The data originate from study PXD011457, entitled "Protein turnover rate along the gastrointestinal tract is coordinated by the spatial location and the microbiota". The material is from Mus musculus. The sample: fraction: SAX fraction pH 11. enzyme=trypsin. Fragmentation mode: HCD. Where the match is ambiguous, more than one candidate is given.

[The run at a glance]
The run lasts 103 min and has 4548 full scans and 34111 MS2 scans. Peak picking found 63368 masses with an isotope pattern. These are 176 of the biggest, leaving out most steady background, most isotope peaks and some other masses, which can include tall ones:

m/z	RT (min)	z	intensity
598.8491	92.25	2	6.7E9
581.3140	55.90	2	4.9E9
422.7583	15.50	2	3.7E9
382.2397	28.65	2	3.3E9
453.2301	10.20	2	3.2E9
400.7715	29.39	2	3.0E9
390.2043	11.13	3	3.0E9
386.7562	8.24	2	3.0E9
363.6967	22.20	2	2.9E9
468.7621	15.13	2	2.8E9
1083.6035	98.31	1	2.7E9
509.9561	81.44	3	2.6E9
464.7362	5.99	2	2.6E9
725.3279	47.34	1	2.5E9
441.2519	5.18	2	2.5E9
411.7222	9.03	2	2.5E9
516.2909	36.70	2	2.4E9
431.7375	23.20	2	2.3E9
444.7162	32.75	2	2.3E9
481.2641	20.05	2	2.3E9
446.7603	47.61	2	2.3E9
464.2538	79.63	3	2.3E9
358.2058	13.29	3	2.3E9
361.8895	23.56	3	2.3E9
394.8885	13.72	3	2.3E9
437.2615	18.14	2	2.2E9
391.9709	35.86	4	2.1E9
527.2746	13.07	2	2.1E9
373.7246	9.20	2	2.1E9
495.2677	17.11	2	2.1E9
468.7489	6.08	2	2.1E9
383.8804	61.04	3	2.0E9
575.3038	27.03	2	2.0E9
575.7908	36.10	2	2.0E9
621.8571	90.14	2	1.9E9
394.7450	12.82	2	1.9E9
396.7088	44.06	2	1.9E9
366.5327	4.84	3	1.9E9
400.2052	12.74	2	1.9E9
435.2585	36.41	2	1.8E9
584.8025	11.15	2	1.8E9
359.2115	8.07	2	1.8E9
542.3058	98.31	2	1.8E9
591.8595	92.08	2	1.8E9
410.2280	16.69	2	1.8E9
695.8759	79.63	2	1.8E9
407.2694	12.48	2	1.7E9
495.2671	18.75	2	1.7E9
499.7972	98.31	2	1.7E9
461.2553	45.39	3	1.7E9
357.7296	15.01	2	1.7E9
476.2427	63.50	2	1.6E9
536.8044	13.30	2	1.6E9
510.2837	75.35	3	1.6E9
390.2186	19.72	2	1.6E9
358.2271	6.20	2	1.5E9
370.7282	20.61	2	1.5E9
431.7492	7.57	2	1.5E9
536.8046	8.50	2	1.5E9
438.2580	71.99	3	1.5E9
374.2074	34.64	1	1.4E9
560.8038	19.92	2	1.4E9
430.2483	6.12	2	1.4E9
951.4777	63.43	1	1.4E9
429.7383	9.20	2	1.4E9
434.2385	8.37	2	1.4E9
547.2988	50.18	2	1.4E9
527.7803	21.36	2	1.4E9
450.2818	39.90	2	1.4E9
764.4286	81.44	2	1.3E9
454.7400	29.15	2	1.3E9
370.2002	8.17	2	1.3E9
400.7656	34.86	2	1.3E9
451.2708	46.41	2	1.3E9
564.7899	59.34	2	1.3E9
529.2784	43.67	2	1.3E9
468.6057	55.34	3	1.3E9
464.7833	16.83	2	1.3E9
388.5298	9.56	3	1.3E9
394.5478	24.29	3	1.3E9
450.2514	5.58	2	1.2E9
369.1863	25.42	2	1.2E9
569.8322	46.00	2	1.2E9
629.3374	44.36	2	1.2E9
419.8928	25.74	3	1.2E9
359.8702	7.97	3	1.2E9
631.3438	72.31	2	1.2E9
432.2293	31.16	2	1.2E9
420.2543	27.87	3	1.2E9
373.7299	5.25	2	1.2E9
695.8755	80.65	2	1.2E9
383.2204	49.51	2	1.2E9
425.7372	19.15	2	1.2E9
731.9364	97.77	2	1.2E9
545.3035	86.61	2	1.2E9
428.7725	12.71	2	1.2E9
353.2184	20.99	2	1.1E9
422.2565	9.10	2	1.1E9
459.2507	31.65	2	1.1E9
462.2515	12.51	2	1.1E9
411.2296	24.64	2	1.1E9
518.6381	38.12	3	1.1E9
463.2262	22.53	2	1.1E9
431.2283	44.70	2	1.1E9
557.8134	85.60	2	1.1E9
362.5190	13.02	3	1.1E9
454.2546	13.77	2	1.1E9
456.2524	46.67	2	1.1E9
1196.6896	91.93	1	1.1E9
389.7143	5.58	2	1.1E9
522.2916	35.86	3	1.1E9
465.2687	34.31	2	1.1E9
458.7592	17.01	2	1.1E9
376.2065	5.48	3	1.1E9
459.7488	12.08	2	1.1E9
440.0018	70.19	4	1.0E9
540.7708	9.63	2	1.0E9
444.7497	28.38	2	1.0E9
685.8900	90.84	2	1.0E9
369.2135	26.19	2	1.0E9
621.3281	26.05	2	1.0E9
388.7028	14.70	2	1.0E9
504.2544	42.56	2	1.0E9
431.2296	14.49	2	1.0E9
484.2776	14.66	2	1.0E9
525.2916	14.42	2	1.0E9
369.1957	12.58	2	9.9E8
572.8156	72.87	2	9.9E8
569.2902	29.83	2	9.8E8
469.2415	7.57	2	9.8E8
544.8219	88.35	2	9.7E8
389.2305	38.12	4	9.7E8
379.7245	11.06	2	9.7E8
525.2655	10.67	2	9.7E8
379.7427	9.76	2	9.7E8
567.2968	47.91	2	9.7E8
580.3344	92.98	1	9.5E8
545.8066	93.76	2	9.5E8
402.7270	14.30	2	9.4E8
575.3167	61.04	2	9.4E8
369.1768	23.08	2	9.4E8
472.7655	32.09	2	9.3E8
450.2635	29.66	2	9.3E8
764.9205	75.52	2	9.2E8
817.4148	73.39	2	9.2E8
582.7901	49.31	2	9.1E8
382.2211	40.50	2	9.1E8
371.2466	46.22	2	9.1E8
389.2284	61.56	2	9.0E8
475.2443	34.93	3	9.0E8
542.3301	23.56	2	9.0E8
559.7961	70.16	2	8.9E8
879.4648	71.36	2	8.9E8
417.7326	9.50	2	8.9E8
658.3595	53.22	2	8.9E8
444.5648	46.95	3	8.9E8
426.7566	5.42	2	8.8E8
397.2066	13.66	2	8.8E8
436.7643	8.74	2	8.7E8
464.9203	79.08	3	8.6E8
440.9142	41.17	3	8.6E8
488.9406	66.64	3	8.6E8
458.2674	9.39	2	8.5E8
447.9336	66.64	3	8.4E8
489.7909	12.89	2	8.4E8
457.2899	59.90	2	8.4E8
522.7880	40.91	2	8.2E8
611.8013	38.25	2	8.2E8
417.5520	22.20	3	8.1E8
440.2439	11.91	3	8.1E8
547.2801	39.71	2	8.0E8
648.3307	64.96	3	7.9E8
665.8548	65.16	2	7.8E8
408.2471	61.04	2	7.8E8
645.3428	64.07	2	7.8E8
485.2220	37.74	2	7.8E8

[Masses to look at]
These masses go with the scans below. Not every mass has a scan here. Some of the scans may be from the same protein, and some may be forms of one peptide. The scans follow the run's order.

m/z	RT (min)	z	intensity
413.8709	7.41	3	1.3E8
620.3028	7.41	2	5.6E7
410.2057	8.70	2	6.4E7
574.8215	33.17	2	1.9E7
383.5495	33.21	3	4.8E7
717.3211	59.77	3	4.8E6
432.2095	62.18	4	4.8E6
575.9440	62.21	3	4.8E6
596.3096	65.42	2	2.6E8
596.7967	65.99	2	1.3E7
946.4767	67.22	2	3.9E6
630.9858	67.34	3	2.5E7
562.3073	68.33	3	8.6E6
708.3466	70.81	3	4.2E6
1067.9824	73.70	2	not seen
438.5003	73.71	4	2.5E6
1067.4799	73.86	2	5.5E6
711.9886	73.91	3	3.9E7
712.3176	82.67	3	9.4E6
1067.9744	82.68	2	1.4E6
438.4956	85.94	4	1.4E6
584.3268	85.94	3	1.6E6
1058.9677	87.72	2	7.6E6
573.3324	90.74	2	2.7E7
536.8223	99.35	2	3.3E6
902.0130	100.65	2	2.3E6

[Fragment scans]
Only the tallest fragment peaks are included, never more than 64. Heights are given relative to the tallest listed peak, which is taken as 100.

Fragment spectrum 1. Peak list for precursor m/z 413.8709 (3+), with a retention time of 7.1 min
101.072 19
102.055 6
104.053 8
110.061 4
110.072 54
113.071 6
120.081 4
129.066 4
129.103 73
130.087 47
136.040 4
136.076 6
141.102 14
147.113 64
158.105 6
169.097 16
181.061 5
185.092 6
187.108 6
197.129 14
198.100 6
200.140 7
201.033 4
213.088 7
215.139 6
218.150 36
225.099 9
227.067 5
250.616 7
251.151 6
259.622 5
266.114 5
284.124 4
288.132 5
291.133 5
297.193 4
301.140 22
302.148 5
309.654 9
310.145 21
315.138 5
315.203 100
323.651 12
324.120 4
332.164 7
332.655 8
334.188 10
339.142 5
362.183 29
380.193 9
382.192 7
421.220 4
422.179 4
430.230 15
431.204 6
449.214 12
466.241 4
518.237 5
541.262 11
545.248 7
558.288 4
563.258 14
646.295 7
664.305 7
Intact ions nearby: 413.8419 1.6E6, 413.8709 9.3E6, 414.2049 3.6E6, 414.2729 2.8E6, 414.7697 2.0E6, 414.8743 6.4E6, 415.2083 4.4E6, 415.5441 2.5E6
Assignments: 147.11 [y1], 218.15 [y2], 315.20 [y3], 158.11 [y3++], 430.23 [y4], 558.29 [y5], 380.19 [b3], 129.10 [y1-H2O], 130.09 [y1-NH3], 200.14 [y2-H2O], 297.19 [y3-H2O], 541.26 [y5-NH3], 362.18 [b3-H2O], 449.21 [b4-H2O], 563.26 [b5-H2O], 664.31 [b6-H2O], 332.66 [b6-H2O++], 102.06 [a1], 215.14 [a2], 141.10 [PA-CO internal], 169.10 [PA internal], 185.09 [DP-CO internal], 213.09 [DP internal], 225.10 [HS internal], 251.15 [LH internal], 284.12 [DPA internal], 339.14 [HSN internal], 101.07 [Imm-Q], 110.07 [Imm-H]
Candidates:
  ELHSNTQDPAK, high
Source protein: Sucrase-isomaltase, intestinal (Mgam, A0A571BF69)

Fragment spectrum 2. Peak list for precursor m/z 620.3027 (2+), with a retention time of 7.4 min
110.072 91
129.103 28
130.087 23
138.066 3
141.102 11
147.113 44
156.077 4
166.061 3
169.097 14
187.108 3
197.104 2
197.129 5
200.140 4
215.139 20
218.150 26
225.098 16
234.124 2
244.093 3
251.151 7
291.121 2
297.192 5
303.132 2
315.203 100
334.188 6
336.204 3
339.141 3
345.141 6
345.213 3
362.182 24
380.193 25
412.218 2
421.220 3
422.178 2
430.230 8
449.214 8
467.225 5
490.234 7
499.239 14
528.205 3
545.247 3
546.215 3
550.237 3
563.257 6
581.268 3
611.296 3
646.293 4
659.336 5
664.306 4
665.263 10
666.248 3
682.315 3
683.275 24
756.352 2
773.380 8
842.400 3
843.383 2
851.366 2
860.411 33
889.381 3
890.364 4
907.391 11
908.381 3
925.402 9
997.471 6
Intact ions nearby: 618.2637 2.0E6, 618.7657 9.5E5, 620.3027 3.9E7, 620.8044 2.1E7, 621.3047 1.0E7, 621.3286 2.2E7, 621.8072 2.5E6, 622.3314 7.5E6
Same neutral mass as scan 1, in a different charge state and at about the same time. Shared peaks include scan 1's b3, y1, y2, y3 and y4.
Assignments: 147.11 [y1], 218.15 [y2], 315.20 [y3], 430.23 [y4], 659.34 [y6], 773.38 [y7], 860.41 [y8], 997.47 [y9], 499.24 [y9++], 380.19 [b3], 467.23 [b4], 581.27 [b5], 682.32 [b6], 925.40 [b8], 129.10 [y1-H2O], 130.09 [y1-NH3], 200.14 [y2-H2O], 297.19 [y3-H2O], 412.22 [y4-H2O], 756.35 [y7-NH3], 842.40 [y8-H2O], 843.38 [y8-NH3], 490.23 [y9-H2O++], 362.18 [b3-H2O], 449.21 [b4-H2O], 563.26 [b5-H2O], 664.31 [b6-H2O], 907.39 [b8-H2O], 908.38 [b8-NH3], 215.14 [a2], 611.30 [p-H2O++], 141.10 [PA-CO internal], 169.10 [PA internal], 197.10 [HS-CO internal], 225.10 [HS internal], 244.09 [QD internal], 251.15 [LH internal], 303.13 [SNT internal], 339.14 [HSN internal], 345.14 [TQD internal], 110.07 [Imm-H]
Candidates:
  ELHSNTQDPAK, high
Source protein: Sucrase-isomaltase, intestinal (Mgam, A0A571BF69)

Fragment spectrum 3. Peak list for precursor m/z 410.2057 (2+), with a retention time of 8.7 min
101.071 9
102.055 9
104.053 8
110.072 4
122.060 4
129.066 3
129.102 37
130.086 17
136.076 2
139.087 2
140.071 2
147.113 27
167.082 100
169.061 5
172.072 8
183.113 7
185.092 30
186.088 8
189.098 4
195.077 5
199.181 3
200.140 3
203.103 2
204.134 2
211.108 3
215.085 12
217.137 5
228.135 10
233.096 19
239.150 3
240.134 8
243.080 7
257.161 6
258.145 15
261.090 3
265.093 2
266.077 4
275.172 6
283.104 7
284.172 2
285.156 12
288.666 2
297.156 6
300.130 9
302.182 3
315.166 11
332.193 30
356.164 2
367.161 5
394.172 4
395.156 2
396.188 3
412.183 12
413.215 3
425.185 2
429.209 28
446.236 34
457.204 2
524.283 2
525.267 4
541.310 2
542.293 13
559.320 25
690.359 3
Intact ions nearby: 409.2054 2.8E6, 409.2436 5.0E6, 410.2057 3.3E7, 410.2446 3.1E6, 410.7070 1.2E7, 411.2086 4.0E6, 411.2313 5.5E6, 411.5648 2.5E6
Assignments: 147.11 [y1], 275.17 [y2], 332.19 [y3], 446.24 [y4], 559.32 [y5], 690.36 [y6], 261.09 [b2], 129.10 [y1-H2O], 130.09 [y1-NH3], 257.16 [y2-H2O], 258.15 [y2-NH3], 315.17 [y3-NH3], 429.21 [y4-NH3], 542.29 [y5-NH3], 243.08 [b2-H2O], 356.16 [b3-H2O], 102.06 [a1], 233.10 [a2], 172.07 [NG internal], 186.09 [GQ internal], 200.14 [LN-CO internal], 228.14 [LN internal], 285.16 [LNG internal], 300.13 [NGQ internal], 413.22 [LNGQ internal], 101.07 [Imm-Q], 104.05 [Imm-M]
Candidates:
  EMLNGQK, high
Source protein: Glycerol-3-phosphate dehydrogenase [NAD(+)], cytoplasmic (Gpd1, P13707)

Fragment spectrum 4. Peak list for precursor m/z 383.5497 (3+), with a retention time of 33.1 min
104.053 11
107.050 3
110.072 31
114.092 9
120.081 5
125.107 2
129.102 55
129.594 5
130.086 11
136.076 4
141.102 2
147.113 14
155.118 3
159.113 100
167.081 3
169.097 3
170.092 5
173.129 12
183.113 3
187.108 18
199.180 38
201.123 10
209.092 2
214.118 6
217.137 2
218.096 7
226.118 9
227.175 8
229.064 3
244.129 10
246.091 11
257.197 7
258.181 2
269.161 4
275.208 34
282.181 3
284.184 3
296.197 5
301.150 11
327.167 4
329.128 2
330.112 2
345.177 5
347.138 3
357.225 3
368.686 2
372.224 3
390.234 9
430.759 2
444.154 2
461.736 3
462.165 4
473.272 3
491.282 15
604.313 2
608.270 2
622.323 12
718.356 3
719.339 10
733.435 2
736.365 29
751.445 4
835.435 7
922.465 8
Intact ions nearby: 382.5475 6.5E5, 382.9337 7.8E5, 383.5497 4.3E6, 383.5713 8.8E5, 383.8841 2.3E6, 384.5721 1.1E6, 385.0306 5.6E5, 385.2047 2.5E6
Assignments: 147.11 [y1], 275.21 [y2], 390.23 [y3], 491.28 [y4], 622.32 [y5], 736.37 [y6], 368.69 [y6++], 835.44 [y7], 922.47 [y8], 461.74 [y8++], 227.18 [b2], 129.10 [y1-H2O], 130.09 [y1-NH3], 257.20 [y2-H2O], 258.18 [y2-NH3], 129.59 [y2-NH3++], 372.22 [y3-H2O], 187.11 [y3-NH3++], 473.27 [y4-H2O], 604.31 [y5-H2O], 718.36 [y6-H2O], 719.34 [y6-NH3], 296.20 [b3-H2O], 199.18 [a2], 173.13 [LS-CO internal], 183.11 [LS-H2O internal], 201.12 [LS internal], 214.12 [VN internal], 218.10 [NM-CO internal], 244.13 [DK internal], 246.09 [NM internal], 301.15 [SVN internal], 327.17 [TDK-H2O internal], 329.13 [NMT-H2O internal], 345.18 [TDK internal], 347.14 [NMT internal], 462.17 [NMTD internal], 104.05 [Imm-M]
Candidates:
  ILSVNMTDKK, high
Source protein: Sucrase-isomaltase, intestinal (Mgam, A0A571BF69)

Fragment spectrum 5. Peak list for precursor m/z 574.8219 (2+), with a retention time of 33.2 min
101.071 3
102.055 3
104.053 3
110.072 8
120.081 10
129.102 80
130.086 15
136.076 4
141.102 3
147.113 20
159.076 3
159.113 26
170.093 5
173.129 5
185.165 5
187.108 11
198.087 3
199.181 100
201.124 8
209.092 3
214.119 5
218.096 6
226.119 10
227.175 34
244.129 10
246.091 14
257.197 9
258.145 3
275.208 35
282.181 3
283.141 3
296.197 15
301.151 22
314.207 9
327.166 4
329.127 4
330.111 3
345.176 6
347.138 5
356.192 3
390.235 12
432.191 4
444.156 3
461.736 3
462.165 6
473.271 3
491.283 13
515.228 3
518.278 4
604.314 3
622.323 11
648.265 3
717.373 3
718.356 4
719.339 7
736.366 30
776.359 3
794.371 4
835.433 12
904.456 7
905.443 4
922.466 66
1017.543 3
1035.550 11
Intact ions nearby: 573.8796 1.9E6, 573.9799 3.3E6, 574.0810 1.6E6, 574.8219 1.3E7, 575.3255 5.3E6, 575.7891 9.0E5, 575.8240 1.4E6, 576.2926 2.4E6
The same neutral mass as scan 4, at another charge and at about the same time. Recurring here: scan 4's y2, y3, y4, y5, y6, y7, y8 and y8++.
Assignments: 147.11 [y1], 275.21 [y2], 390.24 [y3], 491.28 [y4], 622.32 [y5], 736.37 [y6], 835.43 [y7], 922.47 [y8], 461.74 [y8++], 1035.55 [y9], 518.28 [y9++], 227.18 [b2], 314.21 [b3], 129.10 [y1-H2O], 130.09 [y1-NH3], 257.20 [y2-H2O], 473.27 [y4-H2O], 604.31 [y5-H2O], 718.36 [y6-H2O], 719.34 [y6-NH3], 904.46 [y8-H2O], 905.44 [y8-NH3], 1017.54 [y9-H2O], 296.20 [b3-H2O], 199.18 [a2], 159.11 [SV-CO internal], 173.13 [LS-CO internal], 187.11 [SV internal], 201.12 [LS internal], 214.12 [VN internal], 218.10 [NM-CO internal], 244.13 [DK internal], 246.09 [NM internal], 283.14 [SVN-H2O internal], 301.15 [SVN internal], 327.17 [TDK-H2O internal], 329.13 [NMT-H2O internal], 345.18 [TDK internal], 347.14 [NMT internal], 432.19 [SVNM internal], 462.17 [NMTD internal], 104.05 [Imm-M]
Candidates:
  ILSVNMTDKK, high
Source protein: Sucrase-isomaltase, intestinal (Mgam, A0A571BF69)

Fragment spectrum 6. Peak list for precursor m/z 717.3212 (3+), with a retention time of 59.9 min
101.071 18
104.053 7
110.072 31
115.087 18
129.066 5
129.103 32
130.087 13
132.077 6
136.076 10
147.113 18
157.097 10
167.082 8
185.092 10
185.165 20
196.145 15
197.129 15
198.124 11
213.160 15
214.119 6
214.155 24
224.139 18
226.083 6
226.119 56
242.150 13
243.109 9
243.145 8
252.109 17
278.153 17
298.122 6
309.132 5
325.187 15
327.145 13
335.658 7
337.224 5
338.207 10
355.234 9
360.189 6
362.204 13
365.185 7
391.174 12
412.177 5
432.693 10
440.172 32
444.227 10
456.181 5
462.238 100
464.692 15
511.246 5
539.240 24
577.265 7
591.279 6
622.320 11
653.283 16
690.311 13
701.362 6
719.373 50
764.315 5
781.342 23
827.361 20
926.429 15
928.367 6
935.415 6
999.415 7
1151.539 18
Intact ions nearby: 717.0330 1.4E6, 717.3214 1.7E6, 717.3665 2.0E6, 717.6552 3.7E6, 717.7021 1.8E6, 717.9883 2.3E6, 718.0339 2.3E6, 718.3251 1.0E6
Assignments: 147.11 [y1], 278.15 [y2], 365.19 [y3], 462.24 [y4], 577.27 [y5], 827.36 [y7], 926.43 [y8], 1151.54 [y10], 252.11 [b2], 309.13 [b3], 440.17 [b4], 539.24 [b5], 653.28 [b6], 327.15 [b6++], 781.34 [b7], 391.17 [b7++], 464.69 [b8++], 999.42 [b9], 129.10 [y1-H2O], 130.09 [y1-NH3], 444.23 [y4-H2O], 764.32 [b7-NH3], 456.18 [b8-NH3++], 935.42 [b9-CH4SO], 412.18 [a4], 511.25 [a5], 157.10 [PS-CO internal], 167.08 [PS-H2O internal], 185.09 [PS internal], 198.12 [PQ-CO internal], 214.12 [VN internal], 226.12 [PQ internal], 243.11 [NQ internal], 325.19 [PQV internal], 690.31 [PQVSYD internal], 101.07 [Imm-Q], 104.05 [Imm-M], 110.07 [Imm-H], 136.08 [Imm-Y]
Candidates:
  HNGMVNQM[+15.9949]APQVSYDPSMK, high
Source protein: Sucrase-isomaltase, intestinal (Mgam, A0A571BF69)
Likely co-fragmented peptide: QLIVGVNKM[+15.9949]DSTEPPYSQK/3 at m/z 717.37, with 242.15 [b2], 355.23 [b3], 362.20 [y3], 622.32 [y5], 719.37 [y6]

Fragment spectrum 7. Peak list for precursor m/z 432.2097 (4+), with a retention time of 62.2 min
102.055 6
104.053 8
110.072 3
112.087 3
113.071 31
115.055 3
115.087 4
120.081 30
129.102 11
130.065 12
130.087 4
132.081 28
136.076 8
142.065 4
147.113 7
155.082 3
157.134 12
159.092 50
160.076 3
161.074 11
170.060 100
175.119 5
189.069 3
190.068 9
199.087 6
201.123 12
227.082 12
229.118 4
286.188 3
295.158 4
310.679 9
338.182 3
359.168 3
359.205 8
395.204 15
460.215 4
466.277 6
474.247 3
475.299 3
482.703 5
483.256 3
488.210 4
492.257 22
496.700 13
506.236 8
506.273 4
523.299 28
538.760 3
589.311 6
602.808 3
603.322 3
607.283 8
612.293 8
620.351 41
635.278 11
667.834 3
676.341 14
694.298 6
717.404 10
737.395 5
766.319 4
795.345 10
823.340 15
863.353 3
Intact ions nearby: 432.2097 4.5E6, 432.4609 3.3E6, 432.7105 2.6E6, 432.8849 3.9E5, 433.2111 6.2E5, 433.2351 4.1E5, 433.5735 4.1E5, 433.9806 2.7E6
Assignments: 147.11 [y1], 466.28 [y3], 523.30 [y4], 620.35 [y5], 310.68 [y5++], 717.40 [y6], 359.21 [y6++], 602.81 [y10++], 676.34 [y11++], 129.10 [y1-H2O], 130.09 [y1-NH3], 286.19 [y2-NH3], 506.27 [y4-NH3], 603.32 [y5-NH3], 667.83 [y11-NH3++], 863.35 [b7-NH3], 496.70 [b8-NH3++], 359.17 [SRD internal], 474.25 [PGYR internal], 488.21 [SRDE internal], 506.24 [FSRD internal], 102.06 [Imm-E], 104.05 [Imm-M], 112.09 [Imm-R-NH3], 120.08 [Imm-F], 136.08 [Imm-Y], 159.09 [Imm-W]
Candidates:
  WGMFSRDEPPGYRK, high
Source protein: Sucrase-isomaltase, intestinal (Mgam, A0A571BF69)

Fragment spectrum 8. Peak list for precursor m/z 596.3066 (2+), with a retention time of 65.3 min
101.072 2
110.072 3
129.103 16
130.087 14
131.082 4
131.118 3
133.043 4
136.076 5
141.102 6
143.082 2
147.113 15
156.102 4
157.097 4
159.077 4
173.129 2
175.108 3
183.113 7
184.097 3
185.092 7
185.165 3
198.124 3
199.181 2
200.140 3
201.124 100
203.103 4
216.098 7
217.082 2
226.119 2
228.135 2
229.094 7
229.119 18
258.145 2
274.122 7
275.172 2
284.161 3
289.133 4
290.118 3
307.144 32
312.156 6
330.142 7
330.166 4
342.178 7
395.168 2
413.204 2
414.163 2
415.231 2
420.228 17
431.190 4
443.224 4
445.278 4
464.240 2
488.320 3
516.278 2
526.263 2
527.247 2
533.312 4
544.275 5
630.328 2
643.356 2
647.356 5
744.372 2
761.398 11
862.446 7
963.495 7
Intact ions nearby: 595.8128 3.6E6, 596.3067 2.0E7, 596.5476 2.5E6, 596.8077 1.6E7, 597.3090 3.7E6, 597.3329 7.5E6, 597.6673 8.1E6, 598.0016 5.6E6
Assignments: 147.11 [y1], 307.14 [y2], 420.23 [y3], 533.31 [y4], 647.36 [y5], 761.40 [y6], 862.45 [y7], 963.50 [y8], 229.12 [b2], 330.17 [b3], 129.10 [y1-H2O], 130.09 [y1-NH3], 289.13 [y2-H2O], 290.12 [y2-NH3], 630.33 [y5-NH3], 744.37 [y6-NH3], 312.16 [b3-H2O], 413.20 [b4-H2O], 527.25 [b5-H2O], 201.12 [a2], 175.11 [TT-CO internal], 185.09 [TT-H2O internal], 200.14 [NI-CO internal], 203.10 [TT internal], 216.10 [TN internal], 228.14 [NI internal], 229.09 [NN internal], 274.12 [LC[+57.0215] internal], 330.14 [TNN internal], 342.18 [NNI internal], 431.19 [TTNN internal], 443.22 [TNNI internal], 133.04 [Imm-C(cam)]
Candidates:
  DLTTNNILC[+57.0215]K, high
Source protein: Sucrase-isomaltase, intestinal (Mgam, A0A571BF69)

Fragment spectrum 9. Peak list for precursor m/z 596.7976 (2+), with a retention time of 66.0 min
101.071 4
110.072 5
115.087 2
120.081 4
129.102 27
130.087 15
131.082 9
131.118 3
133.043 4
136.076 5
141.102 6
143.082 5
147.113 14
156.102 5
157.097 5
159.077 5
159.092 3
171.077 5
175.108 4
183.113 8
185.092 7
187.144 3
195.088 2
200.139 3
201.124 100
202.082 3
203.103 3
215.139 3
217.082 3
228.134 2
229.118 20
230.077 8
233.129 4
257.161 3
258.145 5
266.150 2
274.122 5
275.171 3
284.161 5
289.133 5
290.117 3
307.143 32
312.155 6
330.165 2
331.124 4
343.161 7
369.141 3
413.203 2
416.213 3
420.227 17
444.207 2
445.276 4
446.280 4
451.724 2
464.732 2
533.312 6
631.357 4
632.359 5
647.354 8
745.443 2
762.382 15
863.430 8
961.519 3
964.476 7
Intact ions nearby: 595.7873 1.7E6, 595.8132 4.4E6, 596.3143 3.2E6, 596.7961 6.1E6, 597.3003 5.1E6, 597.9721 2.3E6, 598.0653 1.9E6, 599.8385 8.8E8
Compared with scan 8, the neutral mass is about 0.98 Da heavier. Shared peaks include that scan's b2, b3, y1, y2, y3, y4 and y5. Moved by the same mass: scan 8's y6 to 762.38, y7 to 863.43, y8 to 964.48.
Assignments: 147.11 [y1], 307.14 [y2], 420.23 [y3], 533.31 [y4], 647.35 [y5], 762.38 [y6], 863.43 [y7], 964.48 [y8], 229.12 [b2], 330.17 [b3], 129.10 [y1-H2O], 130.09 [y1-NH3], 289.13 [y2-H2O], 290.12 [y2-NH3], 312.16 [b3-H2O], 413.20 [b4-H2O], 201.12 [a2], 175.11 [TT-CO internal], 185.09 [TT-H2O internal], 187.14 [LT-CO internal], 200.14 [NI-CO internal], 202.08 [N[+0.9840]N-CO internal], 203.10 [TT internal], 215.14 [LT internal], 217.08 [TN[+0.9840] internal], 228.13 [NI internal], 230.08 [N[+0.9840]N internal], 274.12 [LC[+57.0215] internal], 331.12 [TN[+0.9840]N internal], 343.16 [N[+0.9840]NI internal], 444.21 [TN[+0.9840]NI internal], 133.04 [Imm-C(cam)]
Candidates:
  DLTTN[+0.9840]NILC[+57.0215]K, fairly high
Source protein: Sucrase-isomaltase, intestinal (Mgam, A0A571BF69)

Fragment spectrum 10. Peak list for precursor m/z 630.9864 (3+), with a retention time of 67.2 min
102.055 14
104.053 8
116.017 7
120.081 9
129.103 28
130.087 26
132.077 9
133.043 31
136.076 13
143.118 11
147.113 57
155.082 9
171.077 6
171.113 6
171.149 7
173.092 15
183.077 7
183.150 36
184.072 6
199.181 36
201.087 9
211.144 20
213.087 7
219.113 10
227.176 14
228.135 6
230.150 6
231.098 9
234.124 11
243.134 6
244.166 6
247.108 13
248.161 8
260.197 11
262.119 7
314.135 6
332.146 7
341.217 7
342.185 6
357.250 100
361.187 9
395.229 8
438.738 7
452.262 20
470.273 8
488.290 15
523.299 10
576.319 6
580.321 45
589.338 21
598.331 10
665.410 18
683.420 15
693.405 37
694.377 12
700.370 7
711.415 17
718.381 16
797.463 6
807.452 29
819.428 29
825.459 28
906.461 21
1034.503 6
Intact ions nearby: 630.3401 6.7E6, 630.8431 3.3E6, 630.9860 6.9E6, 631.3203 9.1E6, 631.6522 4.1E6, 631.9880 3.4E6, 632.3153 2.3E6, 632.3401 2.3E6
Assignments: 147.11 [y1], 260.20 [y2], 357.25 [y3], 488.29 [y4], 589.34 [y5], 718.38 [y6], 819.43 [y7], 906.46 [y8], 201.09 [b2], 470.27 [b4], 598.33 [b6], 711.42 [b7], 825.46 [b8], 129.10 [y1-H2O], 130.09 [y1-NH3], 700.37 [y6-H2O], 183.08 [b2-H2O], 452.26 [b4-H2O], 523.30 [b5-H2O], 580.32 [b6-H2O], 693.41 [b7-H2O], 807.45 [b8-H2O], 102.06 [a1], 173.09 [a2], 683.42 [a7], 797.46 [a8], 143.12 [GL-CO internal], 171.11 [GL internal], 183.15 [PI-CO internal], 211.14 [PI internal], 213.09 [TE-H2O internal], 228.14 [LN internal], 231.10 [TE internal], 314.14 [TET-H2O internal], 332.15 [TET internal], 342.19 [MPI internal], 104.05 [Imm-M], 133.04 [Imm-C(cam)]
Candidates:
  EALRAGLNC[+57.0215]STETMPIK, high
Source protein: Eukaryotic translation initiation factor 2 subunit 1 (Eif2s1, Q6ZWX6)

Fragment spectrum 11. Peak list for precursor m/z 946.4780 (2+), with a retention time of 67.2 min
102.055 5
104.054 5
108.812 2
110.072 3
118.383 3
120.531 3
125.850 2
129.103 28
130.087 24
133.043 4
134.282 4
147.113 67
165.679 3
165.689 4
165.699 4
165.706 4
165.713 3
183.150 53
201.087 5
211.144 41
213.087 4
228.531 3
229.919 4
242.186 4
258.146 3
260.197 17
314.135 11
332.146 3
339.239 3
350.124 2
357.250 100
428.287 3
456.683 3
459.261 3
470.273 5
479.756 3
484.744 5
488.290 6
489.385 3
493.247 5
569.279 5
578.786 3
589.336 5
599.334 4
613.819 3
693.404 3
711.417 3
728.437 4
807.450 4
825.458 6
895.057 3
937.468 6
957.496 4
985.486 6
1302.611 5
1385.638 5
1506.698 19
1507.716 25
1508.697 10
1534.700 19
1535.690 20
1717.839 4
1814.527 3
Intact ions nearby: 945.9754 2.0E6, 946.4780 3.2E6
Assignments: 147.11 [y1], 260.20 [y2], 357.25 [y3], 488.29 [y4], 589.34 [y5], 201.09 [b2], 470.27 [b4], 711.42 [b7], 825.46 [b8], 985.49 [b9], 493.25 [b9++], 1302.61 [b12], 1534.70 [b14], 129.10 [y1-H2O], 130.09 [y1-NH3], 242.19 [y2-H2O], 339.24 [y3-H2O], 693.40 [b7-H2O], 807.45 [b8-H2O], 1385.64 [b13-H2O], 102.06 [a1], 957.50 [a9], 1506.70 [a14], 937.47 [p-NH3++], 183.15 [PI-CO internal], 211.14 [PI internal], 314.14 [TET-H2O internal], 332.15 [TET internal], 104.05 [Imm-M], 133.04 [Imm-C(cam)]
Candidates:
  EALRAGLNC[+57.0215]STETMPIK at M+1, high
Source protein: Eukaryotic translation initiation factor 2 subunit 1 (Eif2s1, Q6ZWX6)

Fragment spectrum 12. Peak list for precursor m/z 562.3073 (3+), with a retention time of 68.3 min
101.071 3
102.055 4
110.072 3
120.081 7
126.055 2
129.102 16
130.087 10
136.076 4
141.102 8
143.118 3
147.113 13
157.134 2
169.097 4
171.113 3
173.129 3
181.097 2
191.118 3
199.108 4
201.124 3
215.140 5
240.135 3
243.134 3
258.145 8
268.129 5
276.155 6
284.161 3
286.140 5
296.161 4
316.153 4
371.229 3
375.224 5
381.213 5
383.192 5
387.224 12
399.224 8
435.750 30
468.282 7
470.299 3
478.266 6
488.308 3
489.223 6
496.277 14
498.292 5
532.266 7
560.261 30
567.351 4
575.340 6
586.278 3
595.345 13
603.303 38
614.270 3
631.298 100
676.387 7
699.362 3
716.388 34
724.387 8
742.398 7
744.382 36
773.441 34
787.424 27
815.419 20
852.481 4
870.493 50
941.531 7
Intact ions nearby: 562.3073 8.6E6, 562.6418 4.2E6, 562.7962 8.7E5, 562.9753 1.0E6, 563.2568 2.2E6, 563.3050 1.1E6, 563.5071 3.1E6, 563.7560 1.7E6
Assignments: 147.11 [y1], 276.16 [y2], 375.22 [y3], 488.31 [y4], 575.34 [y5], 676.39 [y6], 773.44 [y7], 387.22 [y7++], 870.49 [y8], 435.75 [y8++], 941.53 [y9], 489.22 [b5], 560.26 [b6], 631.30 [b7], 316.15 [b7++], 744.38 [b8], 815.42 [b9], 129.10 [y1-H2O], 130.09 [y1-NH3], 258.15 [y2-H2O], 470.30 [y4-H2O], 852.48 [y8-H2O], 614.27 [b7-NH3], 532.27 [a6], 603.30 [a7], 716.39 [a8], 787.42 [a9], 141.10 [AP-CO internal], 169.10 [AP internal], 171.11 [PT-CO internal], 173.13 [SL-CO internal], 181.10 [PT-H2O internal], 199.11 [PT internal], 201.12 [SL internal], 268.13 [PTS-H2O internal], 286.14 [PTS internal], 296.16 [PPT internal], 383.19 [PPTS internal], 399.22 [PTSL internal], 496.28 [PPTSL internal], 498.29 [PTSLV internal], 595.35 [PPTSLV internal], 102.06 [Imm-E]
Candidates:
  RSMGGAAIAPPTSLVEK, high
Source protein: Splicing factor 45 (Rbm17, Q8JZX4)

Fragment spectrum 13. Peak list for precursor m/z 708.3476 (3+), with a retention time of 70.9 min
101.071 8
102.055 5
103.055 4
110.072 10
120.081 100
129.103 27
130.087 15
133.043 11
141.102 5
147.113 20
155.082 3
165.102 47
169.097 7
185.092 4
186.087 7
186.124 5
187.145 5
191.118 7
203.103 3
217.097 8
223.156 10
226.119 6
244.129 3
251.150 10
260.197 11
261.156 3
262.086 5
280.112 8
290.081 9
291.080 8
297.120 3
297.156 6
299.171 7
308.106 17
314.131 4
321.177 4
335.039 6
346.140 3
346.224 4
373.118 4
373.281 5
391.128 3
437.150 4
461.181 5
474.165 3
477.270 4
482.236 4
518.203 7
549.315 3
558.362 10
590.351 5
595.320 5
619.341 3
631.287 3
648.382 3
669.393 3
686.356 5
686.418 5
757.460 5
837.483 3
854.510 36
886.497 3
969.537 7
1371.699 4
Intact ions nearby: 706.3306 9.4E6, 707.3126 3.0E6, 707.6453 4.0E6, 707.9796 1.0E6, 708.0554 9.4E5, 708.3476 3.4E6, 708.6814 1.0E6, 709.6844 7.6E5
Assignments: 147.11 [y1], 260.20 [y2], 373.28 [y3], 187.15 [y3++], 558.36 [y5], 686.42 [y6], 757.46 [y7], 854.51 [y8], 969.54 [y9], 1371.70 [y12], 686.36 [y12++], 308.11 [b2], 437.15 [b3], 129.10 [y1-H2O], 130.09 [y1-NH3], 669.39 [y6-NH3], 837.48 [y8-NH3], 280.11 [a2], 141.10 [PA-CO internal], 169.10 [PA internal], 185.09 [TT-H2O internal], 186.09 [QG internal], 203.10 [TT internal], 262.09 [C[+57.0215]E-CO internal], 290.08 [C[+57.0215]E internal], 297.16 [PAQ internal], 299.17 [GQL internal], 373.12 [C[+57.0215]ET-H2O internal], 391.13 [C[+57.0215]ET internal], 461.18 [C[+57.0215]K[+57.0215]D internal], 482.24 [PAQGQ internal], 518.20 [GC[+57.0215]K[+57.0215]D internal], 595.32 [PAQGQL internal], 101.07 [Imm-Q], 102.06 [Imm-E], 120.08 [Imm-F], 133.04 [Imm-C(cam)]
Candidates:
  FC[+57.0215]ETTIGC[+57.0215]K[+57.0215]DPAQGQLLK, medium
Source protein: Glycerol-3-phosphate dehydrogenase [NAD(+)], cytoplasmic (Gpd1, P13707), if the peptide is right

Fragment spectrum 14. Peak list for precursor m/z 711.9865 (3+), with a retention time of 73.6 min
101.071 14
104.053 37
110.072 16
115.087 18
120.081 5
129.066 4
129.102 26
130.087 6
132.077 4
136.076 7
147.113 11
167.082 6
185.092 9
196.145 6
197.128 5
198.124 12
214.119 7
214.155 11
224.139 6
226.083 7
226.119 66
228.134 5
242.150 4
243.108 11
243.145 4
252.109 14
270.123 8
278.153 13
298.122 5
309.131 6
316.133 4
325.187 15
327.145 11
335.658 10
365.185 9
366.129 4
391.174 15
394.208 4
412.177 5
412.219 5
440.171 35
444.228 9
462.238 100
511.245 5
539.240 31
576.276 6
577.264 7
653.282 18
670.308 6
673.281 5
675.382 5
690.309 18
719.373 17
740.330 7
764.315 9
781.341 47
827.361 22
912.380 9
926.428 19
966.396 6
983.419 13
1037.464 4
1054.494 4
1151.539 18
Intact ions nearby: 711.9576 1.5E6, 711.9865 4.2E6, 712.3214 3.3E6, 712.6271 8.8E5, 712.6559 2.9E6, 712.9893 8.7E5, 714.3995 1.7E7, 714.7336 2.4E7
Against scan 6, the neutral mass is about 16.00 Da lighter. The peaks in common include scan 6's y1, y2, y3, y4, y5, y7, y8 and y10. Shifted by that mass: scan 6's b9 to 983.42.
Assignments: 147.11 [y1], 278.15 [y2], 365.19 [y3], 462.24 [y4], 577.26 [y5], 740.33 [y6], 827.36 [y7], 926.43 [y8], 1054.49 [y9], 1151.54 [y10], 576.28 [y10++], 252.11 [b2], 309.13 [b3], 440.17 [b4], 539.24 [b5], 270.12 [b5++], 653.28 [b6], 327.15 [b6++], 781.34 [b7], 391.17 [b7++], 912.38 [b8], 983.42 [b9], 129.10 [y1-H2O], 130.09 [y1-NH3], 444.23 [y4-H2O], 1037.46 [y9-NH3], 764.32 [b7-NH3], 966.40 [b9-NH3], 412.18 [a4], 511.25 [a5], 167.08 [PS-H2O internal], 185.09 [PS internal], 198.12 [PQ-CO internal], 214.12 [VN internal], 226.12 [PQ internal], 228.13 [QV internal], 243.11 [NQ internal], 298.12 [PSM-H2O internal], 316.13 [PSM internal], 325.19 [PQV internal], 366.13 [SYD internal], 412.22 [PQVS internal], 690.31 [PQVSYD internal], 101.07 [Imm-Q], 104.05 [Imm-M], 110.07 [Imm-H], 136.08 [Imm-Y]
Candidates:
  HNGMVNQMAPQVSYDPSMK, high
Source protein: Sucrase-isomaltase, intestinal (Mgam, A0A571BF69)

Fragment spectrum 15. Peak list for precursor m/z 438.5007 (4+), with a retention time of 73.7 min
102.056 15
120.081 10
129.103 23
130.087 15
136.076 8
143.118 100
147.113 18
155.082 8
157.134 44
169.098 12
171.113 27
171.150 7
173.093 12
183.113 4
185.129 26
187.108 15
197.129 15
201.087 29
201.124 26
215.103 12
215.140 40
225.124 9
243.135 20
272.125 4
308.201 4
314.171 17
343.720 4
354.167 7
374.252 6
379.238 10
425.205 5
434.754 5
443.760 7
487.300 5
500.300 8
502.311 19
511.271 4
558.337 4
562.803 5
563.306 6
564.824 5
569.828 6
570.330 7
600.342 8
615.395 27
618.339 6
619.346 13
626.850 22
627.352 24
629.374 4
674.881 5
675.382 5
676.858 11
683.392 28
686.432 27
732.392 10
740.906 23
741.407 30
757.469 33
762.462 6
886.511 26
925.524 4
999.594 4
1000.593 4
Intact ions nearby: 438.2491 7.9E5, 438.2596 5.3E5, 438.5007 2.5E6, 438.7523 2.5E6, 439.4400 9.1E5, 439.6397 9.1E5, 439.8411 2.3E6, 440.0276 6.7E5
Assignments: 147.11 [y1], 615.40 [y6], 308.20 [y6++], 762.46 [y7], 925.52 [y8], 569.83 [y10++], 626.85 [y11++], 683.39 [y12++], 740.91 [y13++], 171.11 [b2], 129.10 [y1-H2O], 130.09 [y1-NH3], 618.34 [y11-NH3++], 674.88 [y12-NH3++], 732.39 [y13-NH3++], 143.12 [a2], 314.17 [VVD internal], 120.08 [Imm-F], 136.08 [Imm-Y], 570.33 [y10++ isotope], 627.35 [y11++ isotope], 675.38 [y12-NH3++ isotope], 741.41 [y13++ isotope]
Candidates:
  AVVDLNGRYFGGRVVK at M+1, high
Source protein: Splicing factor 45 (Rbm17, Q8JZX4)

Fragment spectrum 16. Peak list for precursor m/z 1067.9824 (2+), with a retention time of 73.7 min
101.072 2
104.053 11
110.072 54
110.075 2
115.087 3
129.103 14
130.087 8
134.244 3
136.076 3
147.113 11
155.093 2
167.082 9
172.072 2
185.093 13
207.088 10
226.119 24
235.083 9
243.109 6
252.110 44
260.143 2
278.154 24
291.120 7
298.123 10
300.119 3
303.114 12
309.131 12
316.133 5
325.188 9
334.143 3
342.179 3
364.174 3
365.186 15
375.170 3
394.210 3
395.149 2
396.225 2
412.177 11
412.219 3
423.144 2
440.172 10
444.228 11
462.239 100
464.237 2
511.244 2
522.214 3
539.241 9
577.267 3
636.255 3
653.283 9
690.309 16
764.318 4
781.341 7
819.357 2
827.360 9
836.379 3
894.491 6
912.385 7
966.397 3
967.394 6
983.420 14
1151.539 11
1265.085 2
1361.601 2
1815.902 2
Assignments: 147.11 [y1], 278.15 [y2], 365.19 [y3], 462.24 [y4], 577.27 [y5], 827.36 [y7], 1151.54 [y10], 252.11 [b2], 309.13 [b3], 440.17 [b4], 539.24 [b5], 653.28 [b6], 781.34 [b7], 912.39 [b8], 983.42 [b9], 129.10 [y1-H2O], 130.09 [y1-NH3], 260.14 [y2-H2O], 444.23 [y4-H2O], 235.08 [b2-NH3], 291.12 [b3-H2O], 423.14 [b4-NH3], 522.21 [b5-NH3], 636.26 [b6-NH3], 764.32 [b7-NH3], 966.40 [b9-NH3], 412.18 [a4], 511.24 [a5], 167.08 [PS-H2O internal], 172.07 [NG internal], 185.09 [PS internal], 226.12 [PQ internal], 243.11 [NQ internal], 298.12 [PSM-H2O internal], 300.12 [DPS internal], 303.11 [NGM internal], 316.13 [PSM internal], 325.19 [PQV internal], 342.18 [VNQ internal], 396.23 [APQV internal], 412.22 [PQVS internal], 690.31 [PQVSYD internal], 101.07 [Imm-Q], 104.05 [Imm-M], 110.07 [Imm-H], 136.08 [Imm-Y], 967.39 [b9-NH3 isotope]
Candidates:
  HNGMVNQMAPQVSYDPSMK at M+1, high
Source protein: Sucrase-isomaltase, intestinal (Mgam, A0A571BF69)

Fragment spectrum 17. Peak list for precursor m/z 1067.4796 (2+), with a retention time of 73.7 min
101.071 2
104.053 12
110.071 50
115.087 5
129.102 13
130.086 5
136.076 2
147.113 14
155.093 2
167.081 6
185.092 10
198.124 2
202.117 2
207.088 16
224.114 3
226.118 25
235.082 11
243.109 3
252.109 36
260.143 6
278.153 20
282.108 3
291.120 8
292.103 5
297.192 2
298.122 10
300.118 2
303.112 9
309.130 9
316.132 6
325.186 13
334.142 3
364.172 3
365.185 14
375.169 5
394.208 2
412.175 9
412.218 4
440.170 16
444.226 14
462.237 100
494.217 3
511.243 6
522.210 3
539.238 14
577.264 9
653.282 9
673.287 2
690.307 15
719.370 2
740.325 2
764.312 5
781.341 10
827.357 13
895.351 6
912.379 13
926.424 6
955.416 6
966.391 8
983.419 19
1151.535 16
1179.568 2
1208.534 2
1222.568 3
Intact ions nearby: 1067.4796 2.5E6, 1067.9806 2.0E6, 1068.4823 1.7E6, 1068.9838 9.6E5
The same neutral mass as scan 14, at another charge and at about the same time. Shared peaks include scan 14's y2, y3, y4, y5, y6, y7, y8 and y10.
Assignments: 147.11 [y1], 278.15 [y2], 365.19 [y3], 462.24 [y4], 577.26 [y5], 740.33 [y6], 827.36 [y7], 926.42 [y8], 1151.54 [y10], 1222.57 [y11], 252.11 [b2], 309.13 [b3], 440.17 [b4], 539.24 [b5], 653.28 [b6], 781.34 [b7], 912.38 [b8], 983.42 [b9], 1208.53 [b11], 129.10 [y1-H2O], 130.09 [y1-NH3], 260.14 [y2-H2O], 444.23 [y4-H2O], 235.08 [b2-NH3], 291.12 [b3-H2O], 292.10 [b3-NH3], 522.21 [b5-NH3], 764.31 [b7-NH3], 895.35 [b8-NH3], 966.39 [b9-NH3], 224.11 [a2], 412.18 [a4], 511.24 [a5], 955.42 [a9], 167.08 [PS-H2O internal], 185.09 [PS internal], 198.12 [PQ-CO internal], 226.12 [PQ internal], 243.11 [NQ internal], 282.11 [DPS-H2O internal], 298.12 [PSM-H2O internal], 300.12 [DPS internal], 303.11 [NGM internal], 316.13 [PSM internal], 325.19 [PQV internal], 412.22 [PQVS internal], 690.31 [PQVSYD internal], 101.07 [Imm-Q], 104.05 [Imm-M], 110.07 [Imm-H], 136.08 [Imm-Y]
Candidates:
  HNGMVNQMAPQVSYDPSMK, high
Source protein: Sucrase-isomaltase, intestinal (Mgam, A0A571BF69)

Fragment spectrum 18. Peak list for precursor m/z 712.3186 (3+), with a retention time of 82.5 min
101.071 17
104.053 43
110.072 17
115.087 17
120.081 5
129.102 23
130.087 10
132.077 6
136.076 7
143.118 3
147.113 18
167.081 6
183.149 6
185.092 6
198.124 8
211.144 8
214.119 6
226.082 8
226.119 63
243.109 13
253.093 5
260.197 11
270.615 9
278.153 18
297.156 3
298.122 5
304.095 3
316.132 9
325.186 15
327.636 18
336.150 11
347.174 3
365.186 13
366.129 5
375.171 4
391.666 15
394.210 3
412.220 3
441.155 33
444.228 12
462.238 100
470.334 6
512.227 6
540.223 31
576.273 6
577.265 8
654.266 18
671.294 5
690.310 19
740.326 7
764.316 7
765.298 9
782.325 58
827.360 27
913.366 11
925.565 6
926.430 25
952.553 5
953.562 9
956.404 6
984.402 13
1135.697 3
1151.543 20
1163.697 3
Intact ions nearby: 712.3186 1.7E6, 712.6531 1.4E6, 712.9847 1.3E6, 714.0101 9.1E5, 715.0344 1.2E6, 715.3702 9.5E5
Compared with scan 17, this peptide measures about 0.99 Da heavier. Shared peaks include scan 17's y2, y3, y4, y5, y6, y7, y8 and y10. Shifted by that mass: that scan's b2 to 253.09, b4 to 441.16, b5 to 540.22, b6 to 654.27, b7 to 782.33.
Assignments: 147.11 [y1], 278.15 [y2], 365.19 [y3], 462.24 [y4], 577.27 [y5], 740.33 [y6], 827.36 [y7], 926.43 [y8], 1151.54 [y10], 576.27 [y10++], 253.09 [b2], 441.16 [b4], 540.22 [b5], 270.62 [b5++], 654.27 [b6], 327.64 [b6++], 782.33 [b7], 391.67 [b7++], 913.37 [b8], 984.40 [b9], 129.10 [y1-H2O], 130.09 [y1-NH3], 347.17 [y3-H2O], 444.23 [y4-H2O], 764.32 [b7-H2O], 765.30 [b7-NH3], 512.23 [a5], 956.40 [a9], 167.08 [PS-H2O internal], 185.09 [PS internal], 198.12 [PQ-CO internal], 214.12 [VN internal], 226.12 [PQ internal], 243.11 [NQ internal], 297.16 [APQ internal], 298.12 [PSM-H2O internal], 304.10 [N[+0.9840]GM internal], 316.13 [PSM internal], 325.19 [PQV internal], 366.13 [SYD internal], 412.22 [PQVS internal], 690.31 [PQVSYD internal], 101.07 [Imm-Q], 104.05 [Imm-M], 110.07 [Imm-H], 136.08 [Imm-Y]
Candidates:
  HN[+0.9840]GMVNQMAPQVSYDPSMK, high
Source protein: Sucrase-isomaltase, intestinal (Mgam, A0A571BF69)

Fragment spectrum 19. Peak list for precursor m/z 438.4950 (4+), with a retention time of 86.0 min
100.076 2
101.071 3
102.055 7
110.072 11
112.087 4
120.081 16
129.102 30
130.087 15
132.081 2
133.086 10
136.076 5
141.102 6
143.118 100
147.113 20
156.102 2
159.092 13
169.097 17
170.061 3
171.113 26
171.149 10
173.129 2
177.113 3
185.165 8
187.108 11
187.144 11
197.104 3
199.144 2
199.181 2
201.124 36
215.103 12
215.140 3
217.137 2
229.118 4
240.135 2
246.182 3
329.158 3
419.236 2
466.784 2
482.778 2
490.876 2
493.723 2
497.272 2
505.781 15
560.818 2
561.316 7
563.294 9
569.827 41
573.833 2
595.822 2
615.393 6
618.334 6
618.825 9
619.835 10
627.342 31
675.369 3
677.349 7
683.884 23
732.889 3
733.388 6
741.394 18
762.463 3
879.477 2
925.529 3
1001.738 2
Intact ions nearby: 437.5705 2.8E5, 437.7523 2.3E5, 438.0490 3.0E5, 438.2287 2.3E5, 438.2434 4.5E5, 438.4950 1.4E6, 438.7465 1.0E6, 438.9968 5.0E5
Assignments: 147.11 [y1], 246.18 [y2], 173.13 [y3++], 615.39 [y6], 762.46 [y7], 925.53 [y8], 569.83 [y10++], 627.34 [y11++], 683.88 [y12++], 741.39 [y13++], 171.11 [b2], 129.10 [y1-H2O], 130.09 [y1-NH3], 561.32 [y10-NH3++], 618.83 [y11-NH3++], 675.37 [y12-NH3++], 732.89 [y13-NH3++], 143.12 [a2], 171.15 [VV-CO internal], 187.11 [VD-CO internal], 199.14 [VV internal], 201.12 [DL-CO internal], 215.10 [VD internal], 229.12 [DL internal], 329.16 [N[+0.9840]GR internal], 112.09 [Imm-R-NH3], 120.08 [Imm-F], 136.08 [Imm-Y]
Candidates:
  AVVDLN[+0.9840]GRYFGGRVVK, high
Source protein: Splicing factor 45 (Rbm17, Q8JZX4)

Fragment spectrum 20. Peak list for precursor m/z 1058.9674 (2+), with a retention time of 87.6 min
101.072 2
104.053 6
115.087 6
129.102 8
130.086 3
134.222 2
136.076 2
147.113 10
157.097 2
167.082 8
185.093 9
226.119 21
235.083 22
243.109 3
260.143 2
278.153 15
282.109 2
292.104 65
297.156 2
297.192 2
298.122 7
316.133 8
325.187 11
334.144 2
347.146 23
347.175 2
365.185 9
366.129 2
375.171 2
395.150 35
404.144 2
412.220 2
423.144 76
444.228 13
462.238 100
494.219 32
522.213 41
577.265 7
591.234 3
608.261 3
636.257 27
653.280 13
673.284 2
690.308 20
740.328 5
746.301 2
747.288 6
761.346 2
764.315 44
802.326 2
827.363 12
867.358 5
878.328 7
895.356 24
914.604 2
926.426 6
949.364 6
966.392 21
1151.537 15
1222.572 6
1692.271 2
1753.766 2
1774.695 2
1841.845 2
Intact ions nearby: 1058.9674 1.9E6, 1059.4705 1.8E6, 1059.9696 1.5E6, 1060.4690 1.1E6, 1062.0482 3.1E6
Against scan 14, the neutral mass is about 17.02 Da lighter. Shared peaks include that scan's y2, y3, y4, y5, y6, y7, y8 and y10. Shifted by that mass: that scan's b4 to 423.14, b5 to 522.21, b6 to 636.26, b7 to 764.32, b8 to 895.36.
Assignments: 147.11 [y1], 278.15 [y2], 365.19 [y3], 462.24 [y4], 577.27 [y5], 740.33 [y6], 827.36 [y7], 926.43 [y8], 1151.54 [y10], 1222.57 [y11], 235.08 [b2], 292.10 [b3], 423.14 [b4], 522.21 [b5], 636.26 [b6], 764.32 [b7], 895.36 [b8], 966.39 [b9], 129.10 [y1-H2O], 130.09 [y1-NH3], 260.14 [y2-H2O], 347.18 [y3-H2O], 444.23 [y4-H2O], 746.30 [b7-H2O], 747.29 [b7-NH3], 878.33 [b8-NH3], 949.36 [b9-NH3], 395.15 [a4], 494.22 [a5], 608.26 [a6], 867.36 [a8], 157.10 [PS-CO internal], 167.08 [PS-H2O internal], 185.09 [PS internal], 226.12 [PQ internal], 243.11 [NQ internal], 297.16 [APQ internal], 298.12 [PSM-H2O internal], 316.13 [PSM internal], 325.19 [PQV internal], 366.13 [SYD internal], 412.22 [PQVS internal], 690.31 [PQVSYD internal], 101.07 [Imm-Q], 104.05 [Imm-M], 136.08 [Imm-Y]
Candidates:
  HN[-17.0265]GMVNQMAPQVSYDPSMK, medium
Source protein: Sucrase-isomaltase, intestinal (Mgam, A0A571BF69), if the peptide is right

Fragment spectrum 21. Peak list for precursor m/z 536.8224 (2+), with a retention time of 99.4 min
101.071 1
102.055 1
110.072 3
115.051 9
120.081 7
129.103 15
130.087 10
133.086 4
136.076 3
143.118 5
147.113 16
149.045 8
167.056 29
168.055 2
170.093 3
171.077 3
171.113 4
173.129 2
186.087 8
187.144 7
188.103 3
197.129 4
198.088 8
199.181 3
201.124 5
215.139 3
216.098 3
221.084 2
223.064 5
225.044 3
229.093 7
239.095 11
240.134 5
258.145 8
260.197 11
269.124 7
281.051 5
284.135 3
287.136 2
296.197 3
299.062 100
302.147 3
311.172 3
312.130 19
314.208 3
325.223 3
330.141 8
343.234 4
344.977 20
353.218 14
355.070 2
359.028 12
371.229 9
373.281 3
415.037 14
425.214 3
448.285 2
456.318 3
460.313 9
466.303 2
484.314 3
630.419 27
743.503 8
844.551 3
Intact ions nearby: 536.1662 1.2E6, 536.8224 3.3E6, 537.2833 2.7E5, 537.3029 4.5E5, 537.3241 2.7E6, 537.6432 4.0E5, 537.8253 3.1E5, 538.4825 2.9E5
Assignments: 147.11 [y1], 260.20 [y2], 373.28 [y3], 460.31 [y4], 630.42 [y6], 743.50 [y7], 844.55 [y8], 115.05 [b1], 229.09 [b2], 330.14 [b3], 129.10 [y1-H2O], 130.09 [y1-NH3], 312.13 [b3-H2O], 425.21 [b4-H2O], 302.15 [a3], 240.13 [GIS-H2O internal], 258.15 [GIS internal], 296.20 [ISL-H2O internal], 314.21 [ISL internal], 371.23 [IGIS internal]
Candidates:
  [+43.0058]-ANTIGISLIK, fairly high
Source protein: Glycerol-3-phosphate dehydrogenase [NAD(+)], cytoplasmic (Gpd1, P13707)

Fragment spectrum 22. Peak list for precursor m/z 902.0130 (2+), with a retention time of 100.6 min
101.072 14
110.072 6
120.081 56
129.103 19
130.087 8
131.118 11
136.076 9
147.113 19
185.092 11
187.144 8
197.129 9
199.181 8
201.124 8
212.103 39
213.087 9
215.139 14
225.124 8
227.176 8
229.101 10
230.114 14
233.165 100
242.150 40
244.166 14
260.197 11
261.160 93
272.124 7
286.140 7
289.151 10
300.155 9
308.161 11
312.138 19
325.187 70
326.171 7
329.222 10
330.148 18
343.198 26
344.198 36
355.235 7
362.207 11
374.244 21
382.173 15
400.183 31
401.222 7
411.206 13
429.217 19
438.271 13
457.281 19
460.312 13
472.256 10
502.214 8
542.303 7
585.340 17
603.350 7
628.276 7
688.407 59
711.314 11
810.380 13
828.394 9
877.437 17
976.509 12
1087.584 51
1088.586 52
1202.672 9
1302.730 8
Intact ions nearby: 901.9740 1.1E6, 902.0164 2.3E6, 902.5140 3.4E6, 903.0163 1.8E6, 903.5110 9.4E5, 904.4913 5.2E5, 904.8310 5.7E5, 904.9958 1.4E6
Assignments: 147.11 [y1], 260.20 [y2], 460.31 [y4], 688.41 [y6], 1087.58 [y10], 261.16 [b2], 374.24 [b3], 603.35 [b5], 129.10 [y1-H2O], 130.09 [y1-NH3], 585.34 [b5-H2O], 233.17 [a2], 272.12 [PSS internal], 312.14 [PMT-H2O internal], 325.19 [LQT-H2O internal], 330.15 [PMT internal], 343.20 [LQT internal], 355.24 [ILQ internal], 400.18 [PSSQ internal], 429.22 [PMTV internal], 542.30 [PMTVL internal], 628.28 [PSSQPM internal], 101.07 [Imm-Q], 120.08 [Imm-F], 1088.59 [y10 isotope]
Candidates:
  FILQTIPSSQPMTVLK, fairly high
Source protein: ETS-related transcription factor Elf-1 (Elf1, Q60775)

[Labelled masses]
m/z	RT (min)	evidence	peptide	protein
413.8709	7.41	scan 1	ELHSNTQDPAK	Mgam
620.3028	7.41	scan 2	ELHSNTQDPAK	Mgam
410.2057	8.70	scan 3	EMLNGQK	Gpd1
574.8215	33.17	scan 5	ILSVNMTDKK	Mgam
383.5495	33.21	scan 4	ILSVNMTDKK	Mgam
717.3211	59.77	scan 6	HNGMVNQM[+15.9949]APQVSYDPSMK	Mgam
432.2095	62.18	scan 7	WGMFSRDEPPGYRK	Mgam
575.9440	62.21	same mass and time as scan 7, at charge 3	WGMFSRDEPPGYRK	Mgam
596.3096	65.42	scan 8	DLTTNNILC[+57.0215]K	Mgam
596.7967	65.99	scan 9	DLTTN[+0.9840]NILC[+57.0215]K	Mgam
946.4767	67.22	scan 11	EALRAGLNC[+57.0215]STETMPIK at M+1	Eif2s1
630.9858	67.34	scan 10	EALRAGLNC[+57.0215]STETMPIK	Eif2s1
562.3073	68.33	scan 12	RSMGGAAIAPPTSLVEK	Rbm17
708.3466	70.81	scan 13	FC[+57.0215]ETTIGC[+57.0215]K[+57.0215]DPAQGQLLK (uncertain)	Gpd1, if the peptide is right
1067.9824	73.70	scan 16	HNGMVNQMAPQVSYDPSMK at M+1	Mgam
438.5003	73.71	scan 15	AVVDLNGRYFGGRVVK at M+1	Rbm17
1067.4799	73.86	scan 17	HNGMVNQMAPQVSYDPSMK	Mgam
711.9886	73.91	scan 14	HNGMVNQMAPQVSYDPSMK	Mgam
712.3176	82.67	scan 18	HN[+0.9840]GMVNQMAPQVSYDPSMK	Mgam
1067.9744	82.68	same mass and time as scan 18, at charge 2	HN[+0.9840]GMVNQMAPQVSYDPSMK	Mgam
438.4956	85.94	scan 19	AVVDLN[+0.9840]GRYFGGRVVK	Rbm17
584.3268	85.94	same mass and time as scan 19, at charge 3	AVVDLN[+0.9840]GRYFGGRVVK	Rbm17
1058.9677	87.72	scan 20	HN[-17.0265]GMVNQMAPQVSYDPSMK (uncertain)	Mgam, if the peptide is right
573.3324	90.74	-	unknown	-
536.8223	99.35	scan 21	[+43.0058]-ANTIGISLIK	Gpd1
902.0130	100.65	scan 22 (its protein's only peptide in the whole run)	FILQTIPSSQPMTVLK	Elf1 (rests on one peptide)

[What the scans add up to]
- Scans 1, 2, 4, 5, 6, 7, 8, 9, 14, 16, 17 and 18: 5 peptides of Sucrase-isomaltase, intestinal (Mgam, A0A571BF69). These scans cover residues 2628-2637, 2680-2698, 2914-2927, 3163-3173 and 3593-3602 of its 3616 residues. Scan 20 may belong here too.
- Scans 3 and 21: 2 peptides of Glycerol-3-phosphate dehydrogenase [NAD(+)], cytoplasmic (Gpd1, P13707). These scans cover residues 111-120 and 290-296 of its 349 residues. Scan 13 may belong here too.
- Scans 12, 15 and 19: 2 peptides of Splicing factor 45 (Rbm17, Q8JZX4). These scans cover residues 168-184 and 372-387 of its 405 residues.